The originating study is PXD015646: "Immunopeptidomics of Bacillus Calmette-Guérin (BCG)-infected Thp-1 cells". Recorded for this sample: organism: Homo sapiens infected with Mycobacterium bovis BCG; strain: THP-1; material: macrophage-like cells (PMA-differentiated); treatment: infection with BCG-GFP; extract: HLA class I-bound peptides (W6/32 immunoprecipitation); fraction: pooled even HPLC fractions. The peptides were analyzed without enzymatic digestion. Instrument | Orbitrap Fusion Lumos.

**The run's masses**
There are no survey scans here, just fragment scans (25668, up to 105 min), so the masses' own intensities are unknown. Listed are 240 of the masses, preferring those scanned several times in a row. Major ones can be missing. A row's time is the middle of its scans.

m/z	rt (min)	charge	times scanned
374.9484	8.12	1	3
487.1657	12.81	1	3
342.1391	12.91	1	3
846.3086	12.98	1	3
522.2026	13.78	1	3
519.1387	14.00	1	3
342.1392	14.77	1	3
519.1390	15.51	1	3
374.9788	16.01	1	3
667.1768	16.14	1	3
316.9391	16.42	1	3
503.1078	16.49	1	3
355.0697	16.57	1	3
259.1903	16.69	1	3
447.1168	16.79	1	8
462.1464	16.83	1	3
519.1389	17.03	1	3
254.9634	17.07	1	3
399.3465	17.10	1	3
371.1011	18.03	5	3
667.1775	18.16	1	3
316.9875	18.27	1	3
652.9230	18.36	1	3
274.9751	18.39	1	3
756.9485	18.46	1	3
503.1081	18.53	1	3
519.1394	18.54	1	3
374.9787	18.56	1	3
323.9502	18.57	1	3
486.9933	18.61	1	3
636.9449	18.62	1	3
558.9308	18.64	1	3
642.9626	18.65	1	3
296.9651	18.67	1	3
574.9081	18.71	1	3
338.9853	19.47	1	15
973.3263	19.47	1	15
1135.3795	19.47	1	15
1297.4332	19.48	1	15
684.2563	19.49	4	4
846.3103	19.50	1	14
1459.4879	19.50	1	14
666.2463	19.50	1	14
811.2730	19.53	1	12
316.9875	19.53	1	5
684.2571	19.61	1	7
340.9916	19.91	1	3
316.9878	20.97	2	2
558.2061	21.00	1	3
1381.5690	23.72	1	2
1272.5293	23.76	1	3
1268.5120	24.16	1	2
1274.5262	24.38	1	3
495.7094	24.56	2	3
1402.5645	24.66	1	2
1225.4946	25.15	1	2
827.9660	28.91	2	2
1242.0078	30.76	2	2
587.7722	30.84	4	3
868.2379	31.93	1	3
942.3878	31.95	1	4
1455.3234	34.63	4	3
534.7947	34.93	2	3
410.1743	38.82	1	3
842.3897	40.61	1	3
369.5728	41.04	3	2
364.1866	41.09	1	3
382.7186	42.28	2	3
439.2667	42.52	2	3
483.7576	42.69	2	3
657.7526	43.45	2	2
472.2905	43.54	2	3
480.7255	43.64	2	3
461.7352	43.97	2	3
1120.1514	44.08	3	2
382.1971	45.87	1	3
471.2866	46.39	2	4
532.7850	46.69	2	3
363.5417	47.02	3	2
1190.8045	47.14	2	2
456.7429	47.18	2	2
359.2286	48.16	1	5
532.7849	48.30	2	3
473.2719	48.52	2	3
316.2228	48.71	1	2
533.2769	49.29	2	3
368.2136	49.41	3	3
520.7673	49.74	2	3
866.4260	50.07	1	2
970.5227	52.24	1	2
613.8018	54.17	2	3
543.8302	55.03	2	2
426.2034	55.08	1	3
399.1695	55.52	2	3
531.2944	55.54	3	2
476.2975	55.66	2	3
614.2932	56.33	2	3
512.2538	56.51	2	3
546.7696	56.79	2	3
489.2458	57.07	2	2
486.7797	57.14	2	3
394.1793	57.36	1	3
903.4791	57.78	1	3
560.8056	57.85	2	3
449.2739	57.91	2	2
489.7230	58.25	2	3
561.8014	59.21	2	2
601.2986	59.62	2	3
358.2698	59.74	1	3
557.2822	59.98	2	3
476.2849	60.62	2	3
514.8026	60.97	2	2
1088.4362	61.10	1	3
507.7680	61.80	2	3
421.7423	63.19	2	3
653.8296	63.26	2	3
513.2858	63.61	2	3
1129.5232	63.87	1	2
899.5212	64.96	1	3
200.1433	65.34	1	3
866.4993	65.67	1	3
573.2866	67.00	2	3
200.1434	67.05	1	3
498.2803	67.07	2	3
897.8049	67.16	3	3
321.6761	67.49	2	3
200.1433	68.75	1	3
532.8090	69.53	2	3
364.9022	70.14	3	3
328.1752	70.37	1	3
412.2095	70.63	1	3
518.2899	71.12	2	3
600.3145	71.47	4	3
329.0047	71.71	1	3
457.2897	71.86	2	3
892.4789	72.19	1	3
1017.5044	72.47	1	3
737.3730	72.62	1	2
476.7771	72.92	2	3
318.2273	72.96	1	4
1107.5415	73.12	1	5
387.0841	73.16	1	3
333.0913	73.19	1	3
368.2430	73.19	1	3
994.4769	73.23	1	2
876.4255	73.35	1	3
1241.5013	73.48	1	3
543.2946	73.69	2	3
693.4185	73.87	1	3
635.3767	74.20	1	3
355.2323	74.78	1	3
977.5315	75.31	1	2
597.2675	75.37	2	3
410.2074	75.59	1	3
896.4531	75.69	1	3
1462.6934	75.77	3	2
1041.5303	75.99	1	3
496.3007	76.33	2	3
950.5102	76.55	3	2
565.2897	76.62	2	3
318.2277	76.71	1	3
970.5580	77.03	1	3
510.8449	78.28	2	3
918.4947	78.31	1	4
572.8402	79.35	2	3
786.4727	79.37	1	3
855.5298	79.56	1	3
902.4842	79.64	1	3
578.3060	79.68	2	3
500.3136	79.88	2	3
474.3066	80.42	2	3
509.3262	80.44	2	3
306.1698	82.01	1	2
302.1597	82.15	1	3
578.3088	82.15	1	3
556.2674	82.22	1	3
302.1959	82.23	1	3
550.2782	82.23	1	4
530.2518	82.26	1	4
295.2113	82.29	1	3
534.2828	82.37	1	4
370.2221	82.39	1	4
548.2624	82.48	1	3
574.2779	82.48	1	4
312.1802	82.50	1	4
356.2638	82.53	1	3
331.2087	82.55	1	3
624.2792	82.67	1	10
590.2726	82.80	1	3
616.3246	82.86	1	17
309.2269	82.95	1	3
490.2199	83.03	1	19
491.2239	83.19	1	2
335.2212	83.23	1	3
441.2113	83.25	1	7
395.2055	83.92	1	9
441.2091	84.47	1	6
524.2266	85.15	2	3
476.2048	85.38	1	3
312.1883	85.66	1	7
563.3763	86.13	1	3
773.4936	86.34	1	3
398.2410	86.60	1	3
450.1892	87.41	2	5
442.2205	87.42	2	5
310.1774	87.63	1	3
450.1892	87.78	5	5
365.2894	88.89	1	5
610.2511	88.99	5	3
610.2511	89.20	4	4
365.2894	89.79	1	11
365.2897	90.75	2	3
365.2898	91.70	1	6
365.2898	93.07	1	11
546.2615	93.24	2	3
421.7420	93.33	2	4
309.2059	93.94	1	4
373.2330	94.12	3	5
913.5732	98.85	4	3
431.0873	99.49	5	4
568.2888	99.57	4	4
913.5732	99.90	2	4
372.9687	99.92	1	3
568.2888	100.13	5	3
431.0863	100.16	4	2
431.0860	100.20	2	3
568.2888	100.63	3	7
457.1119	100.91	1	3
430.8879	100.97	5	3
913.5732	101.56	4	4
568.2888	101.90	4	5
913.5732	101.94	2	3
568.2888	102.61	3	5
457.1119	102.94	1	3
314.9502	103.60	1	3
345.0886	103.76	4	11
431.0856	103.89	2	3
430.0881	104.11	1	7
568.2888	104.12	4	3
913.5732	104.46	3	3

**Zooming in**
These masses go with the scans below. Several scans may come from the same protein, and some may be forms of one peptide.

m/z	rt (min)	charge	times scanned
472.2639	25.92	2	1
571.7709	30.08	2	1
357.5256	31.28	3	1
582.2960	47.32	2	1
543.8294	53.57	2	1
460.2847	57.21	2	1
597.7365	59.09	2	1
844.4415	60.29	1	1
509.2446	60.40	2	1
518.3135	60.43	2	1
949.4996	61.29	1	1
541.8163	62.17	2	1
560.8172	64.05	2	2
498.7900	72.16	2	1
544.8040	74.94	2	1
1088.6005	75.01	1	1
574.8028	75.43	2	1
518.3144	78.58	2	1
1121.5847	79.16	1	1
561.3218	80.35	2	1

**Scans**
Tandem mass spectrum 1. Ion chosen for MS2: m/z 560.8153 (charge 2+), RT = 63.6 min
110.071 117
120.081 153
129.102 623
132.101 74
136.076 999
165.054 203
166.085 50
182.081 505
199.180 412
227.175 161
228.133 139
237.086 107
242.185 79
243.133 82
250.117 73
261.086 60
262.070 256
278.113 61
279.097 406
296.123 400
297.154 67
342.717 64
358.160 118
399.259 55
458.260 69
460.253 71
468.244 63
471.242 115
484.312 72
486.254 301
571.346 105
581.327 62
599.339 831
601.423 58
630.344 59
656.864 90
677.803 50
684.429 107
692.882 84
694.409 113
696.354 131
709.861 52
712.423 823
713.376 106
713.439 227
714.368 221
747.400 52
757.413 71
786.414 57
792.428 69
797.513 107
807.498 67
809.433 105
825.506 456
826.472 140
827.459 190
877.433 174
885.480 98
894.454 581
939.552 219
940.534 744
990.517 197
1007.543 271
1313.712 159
Peak labels: 136.076 imm. Y | 599.339 b5 | 712.423 b6 | 894.454 y7 | 182.081 y1 | 825.506 b7 | 199.180 a2 | 279.097 y2-NH3 | 296.123 y2 | 486.254 internal-LKED | 1007.543 y8 | 939.552 b8 | 990.517 y8-NH3 | 877.433 y7-NH3 | 227.175 b2 | 228.133 internal-LN | 358.160 internal-EDI | 471.242 internal-EDIL | 694.409 b6-H2O | 684.429 a6 | 797.513 a7 | 571.346 a5 | 242.185 internal-LK | 484.312 b4 | 807.498 b7-H2O | 581.327 b5-H2O | 278.113 y2-H2O
Putative peptide: ILKEDILNY
Probability: 95%
Not ruled out: none

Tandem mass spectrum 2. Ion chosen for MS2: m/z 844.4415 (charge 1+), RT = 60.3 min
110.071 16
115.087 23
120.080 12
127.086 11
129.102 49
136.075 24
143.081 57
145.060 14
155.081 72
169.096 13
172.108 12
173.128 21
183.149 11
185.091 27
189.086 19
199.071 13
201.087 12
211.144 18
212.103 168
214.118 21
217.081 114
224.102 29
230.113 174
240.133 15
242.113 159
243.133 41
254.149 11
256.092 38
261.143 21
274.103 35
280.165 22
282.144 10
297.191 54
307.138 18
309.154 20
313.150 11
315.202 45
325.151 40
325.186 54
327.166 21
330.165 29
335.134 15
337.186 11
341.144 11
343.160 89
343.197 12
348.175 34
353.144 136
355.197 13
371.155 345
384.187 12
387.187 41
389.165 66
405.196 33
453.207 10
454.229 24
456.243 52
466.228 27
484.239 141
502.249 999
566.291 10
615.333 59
Peak labels: 502.249 y5 | 371.155 internal-PGSE | 230.113 b3 | 242.113 internal-PGS | 484.239 y5-H2O | 217.081 internal-SE | 155.081 internal-PG | 615.333 y6 | 143.081 b2 | 325.186 b4-H2O | 315.202 a4 | 243.133 y2-H2O | 387.187 y4-H2O | 256.092 internal-GSE-H2O | 274.103 internal-GSE | 348.175 y3 | 405.196 y4 | 224.102 internal-PGS-H2O | 330.165 y3-H2O | 115.087 a2 | 261.143 y2 | 189.086 internal-SE-CO | 211.144 internal-LP | 145.060 internal-GS | 355.197 internal-SLPG | 199.071 internal-SE-H2O | 343.197 b4 | 183.149 internal-LP-CO | 127.086 internal-PG-CO | 566.291 b7-H2O
Putative peptide: AASLPGSEL
Probability: 99%
Not ruled out: none

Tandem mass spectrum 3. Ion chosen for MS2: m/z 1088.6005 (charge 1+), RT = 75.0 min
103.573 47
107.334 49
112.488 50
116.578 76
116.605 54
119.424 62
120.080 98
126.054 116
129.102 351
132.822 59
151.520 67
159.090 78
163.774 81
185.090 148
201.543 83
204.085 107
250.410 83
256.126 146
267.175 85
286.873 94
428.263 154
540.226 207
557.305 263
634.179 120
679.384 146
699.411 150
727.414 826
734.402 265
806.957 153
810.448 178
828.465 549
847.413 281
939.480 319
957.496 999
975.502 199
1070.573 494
Peak labels: 957.496 b8 | 727.414 b6 | 828.465 b7 | 1070.573 precursor-H2O | 939.480 b8-H2O | 847.413 y7 | 557.305 b4 | 810.448 b7-H2O | 428.263 b3 | 699.411 a6 | 159.090 imm. W
Putative peptide: KLWEGLTEL
Probability: 99%
Not ruled out: none

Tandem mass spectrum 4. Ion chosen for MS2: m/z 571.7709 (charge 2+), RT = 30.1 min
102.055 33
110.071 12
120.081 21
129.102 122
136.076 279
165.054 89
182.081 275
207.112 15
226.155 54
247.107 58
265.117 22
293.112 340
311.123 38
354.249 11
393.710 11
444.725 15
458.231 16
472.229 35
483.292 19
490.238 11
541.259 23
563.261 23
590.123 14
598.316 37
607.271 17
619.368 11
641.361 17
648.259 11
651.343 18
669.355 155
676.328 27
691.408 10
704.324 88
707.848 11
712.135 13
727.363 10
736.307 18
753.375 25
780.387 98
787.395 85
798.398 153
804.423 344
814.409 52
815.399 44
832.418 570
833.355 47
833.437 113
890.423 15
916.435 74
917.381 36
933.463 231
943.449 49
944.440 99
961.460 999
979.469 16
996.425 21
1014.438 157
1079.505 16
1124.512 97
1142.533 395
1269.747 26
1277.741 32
Peak labels: 961.460 b8 | 832.418 b7 | 1142.533 precursor | 804.423 a7 | 293.112 y2-H2O | 136.076 imm. Y | 182.081 y1 | 933.463 a8 | 1014.438 y8 | 669.355 b6 | 944.440 b8-NH3 | 704.324 internal-PKEDAY | 226.155 b2 | 814.409 b7-H2O | 943.449 b8-H2O | 815.399 b7-NH3 | 311.123 y2 | 598.316 b5 | 917.381 y7 | 472.229 b8-H2O^2+ | 102.055 imm. E | 563.261 precursor-NH3^2+ | 541.259 internal-PKEDA | 996.425 y8-H2O | 483.292 b4 | 651.343 b6-H2O | 641.361 a6 | 354.249 b3
Putative peptide: KPKEDAYEY
Probability: 99%
Not ruled out: none

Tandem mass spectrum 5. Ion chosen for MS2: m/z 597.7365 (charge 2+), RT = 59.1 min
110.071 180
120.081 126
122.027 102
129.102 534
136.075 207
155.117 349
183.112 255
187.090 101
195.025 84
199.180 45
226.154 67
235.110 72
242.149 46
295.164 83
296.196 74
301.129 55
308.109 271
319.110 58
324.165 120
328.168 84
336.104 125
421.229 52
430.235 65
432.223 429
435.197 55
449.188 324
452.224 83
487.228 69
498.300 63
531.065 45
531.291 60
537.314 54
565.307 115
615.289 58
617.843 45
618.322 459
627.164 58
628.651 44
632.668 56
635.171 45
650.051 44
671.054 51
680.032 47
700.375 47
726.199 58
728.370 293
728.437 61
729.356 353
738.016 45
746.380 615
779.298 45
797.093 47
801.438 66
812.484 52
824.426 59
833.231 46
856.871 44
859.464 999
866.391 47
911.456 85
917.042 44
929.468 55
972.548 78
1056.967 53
Peak labels: no ion series assigned
Putative peptide: no peptide assigned

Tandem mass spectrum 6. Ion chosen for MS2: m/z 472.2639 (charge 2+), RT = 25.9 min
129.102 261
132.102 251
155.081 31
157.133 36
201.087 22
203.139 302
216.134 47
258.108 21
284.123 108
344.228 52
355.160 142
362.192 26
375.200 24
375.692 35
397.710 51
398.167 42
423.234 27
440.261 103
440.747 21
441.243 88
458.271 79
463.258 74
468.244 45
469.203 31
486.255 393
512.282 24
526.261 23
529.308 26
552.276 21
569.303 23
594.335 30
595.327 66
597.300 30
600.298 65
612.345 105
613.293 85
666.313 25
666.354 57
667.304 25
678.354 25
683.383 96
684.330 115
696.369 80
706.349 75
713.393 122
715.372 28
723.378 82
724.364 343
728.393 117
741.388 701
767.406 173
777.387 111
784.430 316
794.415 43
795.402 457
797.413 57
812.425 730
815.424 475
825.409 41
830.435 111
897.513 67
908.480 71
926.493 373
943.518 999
Peak labels: 943.518 precursor | 812.425 b8 | 741.388 b7 | 815.424 y8 | 795.402 b8-NH3 | 486.255 y5 | 724.364 b7-NH3 | 784.430 a8 | 203.139 y2 | 132.102 y1 | 355.160 internal-PGEA | 713.393 a7 | 728.393 y7 | 284.123 internal-PGE | 612.345 b6 | 440.261 b4-H2O | 441.243 b4-NH3 | 723.378 b7-H2O | 458.271 b4 | 463.258 precursor-H2O^2+ | 600.298 y6 | 797.413 y8-H2O | 344.228 b3 | 397.710 b8-H2O^2+ | 216.134 b2 | 468.244 y5-H2O | 794.415 b8-H2O | 398.167 internal-NPGE | 155.081 internal-PG | 594.335 b6-H2O | 362.192 b7-H2O^2+ | 201.087 internal-EA | 258.108 internal-GEA
Putative peptide: KSKNPGEAL
Probability: 99%
Not ruled out: none

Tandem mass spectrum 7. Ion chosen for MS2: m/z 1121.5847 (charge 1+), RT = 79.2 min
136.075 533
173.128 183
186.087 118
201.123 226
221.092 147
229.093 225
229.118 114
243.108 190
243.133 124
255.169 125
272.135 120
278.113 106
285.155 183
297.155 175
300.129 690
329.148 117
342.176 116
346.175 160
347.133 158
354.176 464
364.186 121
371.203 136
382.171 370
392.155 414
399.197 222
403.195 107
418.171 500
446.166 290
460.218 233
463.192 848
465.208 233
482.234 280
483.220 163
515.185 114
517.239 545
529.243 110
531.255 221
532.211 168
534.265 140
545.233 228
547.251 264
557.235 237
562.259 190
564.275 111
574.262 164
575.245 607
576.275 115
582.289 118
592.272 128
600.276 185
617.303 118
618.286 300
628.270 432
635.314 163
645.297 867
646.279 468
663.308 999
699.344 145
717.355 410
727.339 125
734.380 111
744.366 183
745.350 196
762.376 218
Peak labels: 663.308 b7 | 645.297 b7-H2O | 300.129 internal-GGNA | 575.245 b6-NH3 | 136.075 imm. Y | 646.279 b7-NH3 | 392.155 internal-YGGN | 460.218 b5-H2O | 201.123 b2 | 229.093 internal-GGN | 762.376 b8 | 745.350 b8-NH3 | 243.108 internal-GNA | 285.155 internal-NAV | 173.128 a2 | 744.366 b8-H2O | 574.262 b6-H2O | 635.314 a7 | 592.272 b6 | 243.133 y2-H2O | 364.186 b3 | 342.176 internal-GNAV | 734.380 a8 | 564.275 a6 | 278.113 internal-YGG
Putative peptide: SLYGGNAVVEL
Probability: 99%
Not ruled out: none

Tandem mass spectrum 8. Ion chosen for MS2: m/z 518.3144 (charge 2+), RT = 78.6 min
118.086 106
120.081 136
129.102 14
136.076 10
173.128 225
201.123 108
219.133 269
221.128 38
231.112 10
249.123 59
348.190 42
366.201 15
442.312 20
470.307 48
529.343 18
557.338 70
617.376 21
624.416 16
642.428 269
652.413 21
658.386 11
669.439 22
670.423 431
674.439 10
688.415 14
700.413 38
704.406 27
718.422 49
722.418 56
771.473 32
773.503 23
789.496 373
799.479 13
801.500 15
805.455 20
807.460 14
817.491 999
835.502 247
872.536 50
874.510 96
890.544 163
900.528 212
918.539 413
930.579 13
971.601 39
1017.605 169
Peak labels: 817.491 b7 | 670.423 b6 | 918.539 b8 | 789.496 a7 | 642.428 a6 | 219.133 y2 | 835.502 y7 | 173.128 a2 | 900.528 b8-H2O | 890.544 a8 | 120.081 imm. F | 201.123 b2 | 118.086 y1 | 557.338 b5 | 249.123 internal-FT | 722.418 y6 | 470.307 b4 | 348.190 y3-H2O | 221.128 internal-FT-CO | 704.406 y6-H2O | 652.413 b6-H2O | 442.312 a4 | 529.343 a5 | 366.201 y3 | 930.579 y8-H2O | 799.479 b7-H2O | 231.112 internal-FT-H2O
Putative peptide: SLLRSIFTV
Probability: 99%
Not ruled out: none

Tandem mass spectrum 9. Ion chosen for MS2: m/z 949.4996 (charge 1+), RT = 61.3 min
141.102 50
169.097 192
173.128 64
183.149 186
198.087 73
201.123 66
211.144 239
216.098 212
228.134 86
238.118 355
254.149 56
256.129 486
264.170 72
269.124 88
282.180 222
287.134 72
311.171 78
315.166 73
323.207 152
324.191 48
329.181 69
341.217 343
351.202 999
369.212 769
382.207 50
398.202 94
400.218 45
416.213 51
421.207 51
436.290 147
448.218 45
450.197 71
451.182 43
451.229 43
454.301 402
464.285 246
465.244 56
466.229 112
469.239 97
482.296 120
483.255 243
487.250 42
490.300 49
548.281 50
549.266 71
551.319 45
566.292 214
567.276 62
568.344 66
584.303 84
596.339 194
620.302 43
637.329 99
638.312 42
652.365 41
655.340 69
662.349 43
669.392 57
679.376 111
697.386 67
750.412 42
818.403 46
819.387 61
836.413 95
Peak labels: 351.202 b4-H2O | 369.212 b4 | 256.129 internal-PAS | 454.301 a5 | 238.118 internal-PAS-H2O | 341.217 a4 | 464.285 b5-H2O | 483.255 internal-PASIN | 211.144 b2 | 282.180 b3 | 216.098 internal-NT | 596.339 b6 | 169.097 internal-PA | 183.149 a2 | 482.296 b5 | 679.376 b7-H2O | 836.413 y8 | 269.124 internal-NTA-H2O | 228.134 internal-IN | 584.303 internal-PASINT | 311.171 internal-INT-H2O | 315.166 internal-SIN | 198.087 internal-NT-H2O | 287.134 internal-NTA | 450.197 y4-H2O | 329.181 internal-INT | 697.386 b7 | 201.123 internal-SI | 568.344 a6 | 173.128 internal-SI-CO | 819.387 y8-NH3 | 669.392 a7 | 416.213 internal-SINT | 141.102 internal-PA-CO | 818.403 y8-H2O | 400.218 internal-INTA | 451.182 y4-NH3 | 750.412 b8-H2O
Putative peptide: LPASINTAY
Probability: 99%
Not ruled out: none

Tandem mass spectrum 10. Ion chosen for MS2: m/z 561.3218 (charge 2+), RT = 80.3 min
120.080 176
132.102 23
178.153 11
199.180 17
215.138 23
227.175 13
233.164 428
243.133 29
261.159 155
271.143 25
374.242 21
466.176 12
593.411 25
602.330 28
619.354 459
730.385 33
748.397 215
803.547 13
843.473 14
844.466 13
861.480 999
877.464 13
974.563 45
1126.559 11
Peak labels: no ion series assigned
Putative peptide: no confident match

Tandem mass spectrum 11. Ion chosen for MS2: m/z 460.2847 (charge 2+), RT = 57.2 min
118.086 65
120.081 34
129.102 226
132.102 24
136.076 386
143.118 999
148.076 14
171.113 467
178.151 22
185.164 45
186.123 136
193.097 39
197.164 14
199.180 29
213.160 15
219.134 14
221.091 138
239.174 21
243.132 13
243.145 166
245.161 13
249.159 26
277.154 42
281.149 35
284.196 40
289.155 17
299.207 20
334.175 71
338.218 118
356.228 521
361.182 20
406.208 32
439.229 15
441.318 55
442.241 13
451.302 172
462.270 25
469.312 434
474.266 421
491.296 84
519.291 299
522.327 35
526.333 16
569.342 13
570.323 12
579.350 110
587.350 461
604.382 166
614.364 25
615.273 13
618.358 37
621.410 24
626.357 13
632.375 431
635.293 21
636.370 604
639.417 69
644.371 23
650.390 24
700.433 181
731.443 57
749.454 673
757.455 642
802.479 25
Peak labels: 143.118 a2 | 749.454 y7 | 636.370 y6 | 356.228 internal-LGGK | 171.113 b2 | 136.076 imm. Y | 243.145 internal-GGK | 579.350 y5 | 639.417 b7 | 118.086 y1 | 284.196 b3 | 522.327 y4 | 281.149 y2 | 802.479 b8 | 462.270 internal-GKLY | 621.410 b7-H2O | 299.207 internal-GKL | 526.333 b6
Putative peptide: AVLGGKLYV
Probability: 99%
Not ruled out: none

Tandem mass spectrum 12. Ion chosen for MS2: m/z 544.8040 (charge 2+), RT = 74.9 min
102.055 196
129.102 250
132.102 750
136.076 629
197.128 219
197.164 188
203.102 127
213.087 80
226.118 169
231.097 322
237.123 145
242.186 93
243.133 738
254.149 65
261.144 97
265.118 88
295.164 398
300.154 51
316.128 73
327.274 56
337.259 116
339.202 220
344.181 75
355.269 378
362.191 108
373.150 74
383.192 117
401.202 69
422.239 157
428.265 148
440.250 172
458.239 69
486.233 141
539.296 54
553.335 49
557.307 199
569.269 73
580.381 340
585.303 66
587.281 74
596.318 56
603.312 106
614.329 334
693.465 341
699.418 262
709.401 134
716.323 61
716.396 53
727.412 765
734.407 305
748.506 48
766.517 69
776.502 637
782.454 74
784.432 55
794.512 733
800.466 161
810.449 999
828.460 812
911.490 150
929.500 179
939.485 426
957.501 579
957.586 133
The same neutral mass as scan 3, at another charge and at about the same time. Recurring here: that scan's b3, b4, b6, b7 and b8.
Peak labels: 810.449 b7-H2O | 828.460 b7 | 727.412 b6 | 132.102 y1 | 243.133 y2-H2O | 957.501 b8 | 939.485 b8-H2O | 614.329 b5 | 231.097 internal-TE | 699.418 a6 | 557.307 b4 | 102.055 imm. E | 800.466 a7 | 428.265 b3 | 486.233 internal-LWEG | 709.401 b6-H2O | 203.102 internal-TE-CO | 362.191 y3 | 261.144 y2 | 242.186 b2 | 213.087 internal-TE-H2O | 344.181 y3-H2O | 373.150 internal-WEG | 316.128 internal-WE | 401.202 internal-EGLT | 596.318 b5-H2O | 539.296 b4-H2O | 300.154 internal-EGL
Putative peptide: KLWEGLTEL
Probability: 99%
Not ruled out: none

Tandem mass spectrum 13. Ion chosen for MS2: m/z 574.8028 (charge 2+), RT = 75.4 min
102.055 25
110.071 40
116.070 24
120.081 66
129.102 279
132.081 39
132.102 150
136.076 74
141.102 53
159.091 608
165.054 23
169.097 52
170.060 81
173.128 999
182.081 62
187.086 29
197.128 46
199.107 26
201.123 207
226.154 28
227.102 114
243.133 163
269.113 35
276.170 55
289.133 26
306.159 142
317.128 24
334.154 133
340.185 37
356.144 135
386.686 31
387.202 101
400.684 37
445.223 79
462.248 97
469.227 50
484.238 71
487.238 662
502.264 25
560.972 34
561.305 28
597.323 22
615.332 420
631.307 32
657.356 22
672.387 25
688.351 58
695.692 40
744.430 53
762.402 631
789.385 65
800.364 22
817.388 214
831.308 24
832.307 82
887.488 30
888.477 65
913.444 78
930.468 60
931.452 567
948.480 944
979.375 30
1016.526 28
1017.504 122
Peak labels: 173.128 a2 | 948.480 y7 | 487.238 y4 | 762.402 y6 | 159.091 imm. W | 931.452 y7-NH3 | 615.332 y5 | 201.123 b2 | 243.133 y2-H2O | 132.102 y1 | 306.159 internal-WF-CO | 356.144 internal-PEE | 334.154 internal-WF | 1017.504 b8 | 227.102 internal-PE | 387.202 b3 | 462.248 internal-WFK | 484.238 internal-KPEE | 120.081 imm. F | 930.468 y7-H2O | 276.170 internal-FK | 469.227 y4-H2O | 226.154 internal-KP | 199.107 internal-PE-CO | 502.264 internal-FKPE | 102.055 imm. E | 597.323 y5-H2O
Putative peptide: SLWFKPEEL
Probability: 99%
Not ruled out: none

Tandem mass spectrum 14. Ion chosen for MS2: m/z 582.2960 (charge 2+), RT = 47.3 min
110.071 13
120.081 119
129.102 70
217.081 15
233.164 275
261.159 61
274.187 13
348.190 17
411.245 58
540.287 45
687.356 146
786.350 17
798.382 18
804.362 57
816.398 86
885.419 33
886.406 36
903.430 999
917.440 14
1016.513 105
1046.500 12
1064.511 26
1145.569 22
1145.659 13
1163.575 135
Peak labels: 903.430 y7 | 233.164 a2 | 687.356 y5 | 1163.575 precursor | 120.081 imm. F | 1016.513 y8 | 816.398 y6 | 261.159 b2 | 411.245 y3 | 540.287 y4 | 886.406 y7-NH3 | 885.419 y7-H2O | 798.382 y6-H2O | 348.190 b3 | 217.081 internal-SE | 110.071 imm. H | 274.187 y2 | 1046.500 b8
Putative peptide: FISEFEHRV
Probability: 99%
Not ruled out: none

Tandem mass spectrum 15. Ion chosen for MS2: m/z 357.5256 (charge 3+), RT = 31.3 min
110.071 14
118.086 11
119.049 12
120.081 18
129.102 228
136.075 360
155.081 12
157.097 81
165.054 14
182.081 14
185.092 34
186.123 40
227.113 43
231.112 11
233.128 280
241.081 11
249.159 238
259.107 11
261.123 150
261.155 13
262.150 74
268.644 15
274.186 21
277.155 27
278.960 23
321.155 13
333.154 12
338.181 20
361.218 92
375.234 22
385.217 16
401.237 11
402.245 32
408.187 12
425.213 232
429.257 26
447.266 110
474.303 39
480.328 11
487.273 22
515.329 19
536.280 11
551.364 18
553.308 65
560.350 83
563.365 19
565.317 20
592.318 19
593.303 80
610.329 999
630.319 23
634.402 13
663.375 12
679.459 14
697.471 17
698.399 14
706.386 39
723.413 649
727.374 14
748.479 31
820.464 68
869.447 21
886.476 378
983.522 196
Peak labels: 610.329 y5 | 723.413 y6 | 886.476 y7 | 136.075 imm. Y | 233.128 internal-PY-CO | 425.213 y3 | 983.522 y8 | 261.123 internal-PY | 157.097 a2 | 593.303 y5-NH3 | 553.308 y4 | 186.123 internal-GK | 706.386 y6-NH3 | 185.092 b2 | 277.155 y4^2+ | 429.257 internal-GKSR | 869.447 y7-NH3 | 338.181 y2 | 592.318 y5-H2O | 268.644 y4-NH3^2+ | 182.081 y1 | 321.155 y2-NH3 | 408.187 y3-NH3 | 536.280 y4-NH3
Putative peptide: SPYIGKSRY
Probability: 99%
Not ruled out: none

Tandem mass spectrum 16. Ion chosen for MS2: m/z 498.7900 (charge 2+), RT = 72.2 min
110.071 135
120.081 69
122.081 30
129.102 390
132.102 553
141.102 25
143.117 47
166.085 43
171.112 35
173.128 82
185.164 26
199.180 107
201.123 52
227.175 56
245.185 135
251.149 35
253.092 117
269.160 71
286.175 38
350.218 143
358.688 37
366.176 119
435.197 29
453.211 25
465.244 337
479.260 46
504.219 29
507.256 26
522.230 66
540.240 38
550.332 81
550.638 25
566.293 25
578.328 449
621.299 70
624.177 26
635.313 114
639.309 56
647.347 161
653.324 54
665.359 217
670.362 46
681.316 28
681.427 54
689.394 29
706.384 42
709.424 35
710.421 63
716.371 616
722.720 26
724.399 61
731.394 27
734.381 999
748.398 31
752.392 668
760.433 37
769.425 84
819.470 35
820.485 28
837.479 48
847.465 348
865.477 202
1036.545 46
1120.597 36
Peak labels: 734.381 b7-H2O | 752.392 b7 | 132.102 y1 | 578.328 b5 | 847.465 b8-H2O | 465.244 b4 | 665.359 b6 | 865.477 b8 | 647.347 b6-H2O | 350.218 b3 | 110.071 imm. H | 245.185 y2 | 366.176 internal-LHD | 253.092 internal-HD | 173.128 internal-IS-CO | 550.332 a5 | 724.399 a7 | 227.175 y2-H2O | 201.123 internal-IS | 837.479 a8 | 479.260 internal-LHDI | 251.149 internal-LH | 185.164 a2 | 453.211 internal-HDIS
Putative peptide: VLHDISSLL
Probability: 99%
Not ruled out: none

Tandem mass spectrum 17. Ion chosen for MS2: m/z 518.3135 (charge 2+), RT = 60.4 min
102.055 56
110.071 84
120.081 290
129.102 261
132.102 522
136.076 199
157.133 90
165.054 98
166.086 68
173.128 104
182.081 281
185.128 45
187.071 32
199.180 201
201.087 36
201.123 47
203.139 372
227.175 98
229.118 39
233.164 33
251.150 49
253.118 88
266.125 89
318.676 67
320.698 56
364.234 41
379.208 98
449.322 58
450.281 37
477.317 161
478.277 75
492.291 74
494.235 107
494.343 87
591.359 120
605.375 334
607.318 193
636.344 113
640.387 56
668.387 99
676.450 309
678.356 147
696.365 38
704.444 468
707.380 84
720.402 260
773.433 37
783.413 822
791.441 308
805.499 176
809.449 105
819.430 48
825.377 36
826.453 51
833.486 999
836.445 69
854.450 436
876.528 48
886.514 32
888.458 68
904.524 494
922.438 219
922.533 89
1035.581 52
Peak labels: 833.486 b7 | 132.102 y1 | 904.524 b8 | 704.444 b6 | 203.139 y2 | 605.375 b5 | 676.450 a6 | 791.441 y7-H2O | 199.180 a2 | 477.317 b4 | 678.356 y6-H2O | 494.235 internal-HQVE | 809.449 y7 | 379.208 internal-LHQ | 227.175 b2 | 922.533 y8 | 266.125 internal-HQ | 110.071 imm. H | 478.277 internal-LHQV | 492.291 internal-LLHQ | 449.322 a4 | 102.055 imm. E | 251.150 internal-LH | 876.528 a8 | 201.123 internal-VE-CO | 185.128 y2-H2O | 364.234 internal-LLH | 229.118 internal-VE | 696.365 y6 | 201.087 internal-EA | 886.514 b8-H2O
Putative peptide: ILLHQVEAL
Probability: 99%
Not ruled out: none

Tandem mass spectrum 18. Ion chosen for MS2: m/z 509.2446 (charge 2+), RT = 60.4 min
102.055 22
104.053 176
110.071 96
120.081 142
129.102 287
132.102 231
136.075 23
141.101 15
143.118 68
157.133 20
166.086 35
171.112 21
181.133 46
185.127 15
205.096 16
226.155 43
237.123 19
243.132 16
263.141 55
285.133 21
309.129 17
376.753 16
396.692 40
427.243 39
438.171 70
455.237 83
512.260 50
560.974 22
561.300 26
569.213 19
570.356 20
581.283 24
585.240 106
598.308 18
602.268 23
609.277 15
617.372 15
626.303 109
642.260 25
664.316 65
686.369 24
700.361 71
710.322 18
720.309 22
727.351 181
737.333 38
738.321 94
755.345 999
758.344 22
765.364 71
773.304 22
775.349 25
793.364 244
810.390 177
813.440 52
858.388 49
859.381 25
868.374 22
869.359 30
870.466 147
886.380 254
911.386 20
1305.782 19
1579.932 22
Peak labels: 755.345 b7 | 886.380 b8 | 132.102 y1 | 727.351 a7 | 104.053 imm. M | 120.081 imm. F | 626.303 b6 | 110.071 imm. H | 738.321 b7-NH3 | 455.237 b4 | 438.171 internal-HGNE | 143.118 a2 | 263.141 y2 | 512.260 b5 | 858.388 a8 | 427.243 a4 | 737.333 b7-H2O | 869.359 b8-NH3 | 102.055 imm. E | 868.374 b8-H2O | 171.112 b2 | 285.133 internal-FH | 598.308 a6 | 309.129 internal-HGN | 609.277 b6-NH3
Putative peptide: GLFHGNEML
Probability: 99%
Not ruled out: none

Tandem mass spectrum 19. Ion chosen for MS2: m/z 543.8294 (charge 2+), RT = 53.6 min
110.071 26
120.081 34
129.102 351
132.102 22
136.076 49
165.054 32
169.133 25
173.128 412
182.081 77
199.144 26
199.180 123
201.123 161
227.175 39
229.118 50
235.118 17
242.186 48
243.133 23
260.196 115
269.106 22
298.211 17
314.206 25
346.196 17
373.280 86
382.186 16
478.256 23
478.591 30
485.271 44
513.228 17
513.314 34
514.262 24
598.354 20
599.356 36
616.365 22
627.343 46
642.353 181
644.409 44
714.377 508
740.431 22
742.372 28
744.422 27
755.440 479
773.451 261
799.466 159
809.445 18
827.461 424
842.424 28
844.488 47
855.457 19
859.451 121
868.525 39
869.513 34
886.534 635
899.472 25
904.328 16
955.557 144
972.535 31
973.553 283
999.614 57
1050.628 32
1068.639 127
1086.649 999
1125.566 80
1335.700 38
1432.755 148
Peak labels: 1086.649 precursor | 886.534 y7 | 714.377 b6 | 755.440 y6-H2O | 827.461 b7 | 173.128 a2 | 773.451 y6 | 201.123 b2 | 799.466 a7 | 955.557 b8 | 199.180 internal-LI-CO | 260.196 y2 | 373.280 y3 | 999.614 y8 | 229.118 internal-DL | 242.186 y2-H2O | 644.409 y5 | 868.525 y7-H2O | 227.175 internal-LI | 599.356 b5 | 513.314 internal-RDLK | 869.513 y7-NH3 | 314.206 b3 | 514.262 internal-IERD | 243.133 internal-IE | 132.102 y1 | 809.445 b7-H2O
Putative peptide: SLIERDLKL
Probability: 99%
Not ruled out: none

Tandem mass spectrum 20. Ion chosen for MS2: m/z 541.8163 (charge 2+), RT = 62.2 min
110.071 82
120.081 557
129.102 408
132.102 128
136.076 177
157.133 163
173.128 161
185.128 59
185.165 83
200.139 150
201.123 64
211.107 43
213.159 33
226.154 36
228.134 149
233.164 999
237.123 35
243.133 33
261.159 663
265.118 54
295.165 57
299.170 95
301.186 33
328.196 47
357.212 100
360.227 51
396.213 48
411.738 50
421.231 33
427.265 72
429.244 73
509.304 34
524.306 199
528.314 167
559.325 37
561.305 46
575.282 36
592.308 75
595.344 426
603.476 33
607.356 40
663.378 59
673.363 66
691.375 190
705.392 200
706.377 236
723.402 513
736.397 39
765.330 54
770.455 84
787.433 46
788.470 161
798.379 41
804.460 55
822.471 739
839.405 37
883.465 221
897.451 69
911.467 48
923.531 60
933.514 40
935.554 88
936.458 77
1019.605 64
Peak labels: 233.164 a2 | 822.471 y7 | 261.159 b2 | 120.081 imm. F | 723.402 y6 | 595.344 y5 | 706.377 y6-NH3 | 705.392 y6-H2O | 524.306 y4 | 136.076 imm. Y | 788.470 b7 | 200.139 internal-AK | 228.134 internal-VQ | 132.102 y1 | 299.170 internal-VQA | 935.554 y8 | 770.455 b7-H2O | 185.165 internal-LV-CO | 429.244 internal-QAKT | 427.265 internal-VQAK | 295.165 y2 | 804.460 y7-H2O | 265.118 internal-TY | 360.227 b3 | 411.738 y7^2+ | 396.213 y3 | 328.196 internal-QAK | 933.514 b8-H2O | 559.325 b5 | 237.123 internal-TY-CO | 213.159 internal-LV | 301.186 internal-AKT
Putative peptide: FLVQAKTYL
Probability: 99%
Not ruled out: none

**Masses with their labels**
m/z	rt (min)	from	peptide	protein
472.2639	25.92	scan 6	KSKNPGEAL	PIK3CD
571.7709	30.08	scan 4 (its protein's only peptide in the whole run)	KPKEDAYEY	MPHOSPH10 (rests on one peptide)
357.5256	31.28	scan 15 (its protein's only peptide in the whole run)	SPYIGKSRY	CNTRL (rests on one peptide)
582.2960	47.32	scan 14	FISEFEHRV	PSMD13
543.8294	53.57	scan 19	SLIERDLKL	URB1
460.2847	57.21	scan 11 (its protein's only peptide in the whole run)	AVLGGKLYV	KLHL21 (rests on one peptide)
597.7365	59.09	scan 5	unknown	-
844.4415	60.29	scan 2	AASLPGSEL	SEC16A
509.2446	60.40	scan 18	GLFHGNEML	PIK3CD
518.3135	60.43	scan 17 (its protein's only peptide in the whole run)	ILLHQVEAL	GMPPB (rests on one peptide)
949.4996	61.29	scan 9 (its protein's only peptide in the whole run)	LPASINTAY	MMP14 (rests on one peptide)
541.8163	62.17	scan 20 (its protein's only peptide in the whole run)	FLVQAKTYL	NTMT1 (rests on one peptide)
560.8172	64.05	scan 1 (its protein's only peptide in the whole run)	ILKEDILNY	DBT (rests on one peptide)
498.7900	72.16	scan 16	VLHDISSLL	ATP6AP2
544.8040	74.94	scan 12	KLWEGLTEL	RASGRP2
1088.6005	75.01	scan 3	KLWEGLTEL	RASGRP2
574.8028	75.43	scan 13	SLWFKPEEL	NME2
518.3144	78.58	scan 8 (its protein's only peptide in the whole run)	SLLRSIFTV	KAT2A (rests on one peptide)
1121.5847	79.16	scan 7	SLYGGNAVVEL	ATP6AP2
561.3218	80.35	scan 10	unknown	-

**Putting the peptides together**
- Scans 6 and 18: 2 peptides of Phosphatidylinositol 4,5-bisphosphate 3-kinase catalytic subunit delta isoform (PIK3CD, O00329, Homo sapiens). These scans cover residues 346-354 and 860-868 of its 1044 residues.
- Scans 7 and 16: 2 peptides of Renin receptor (ATP6AP2, O75787, Homo sapiens). These scans cover residues 189-197 and 253-263 of its 350 residues.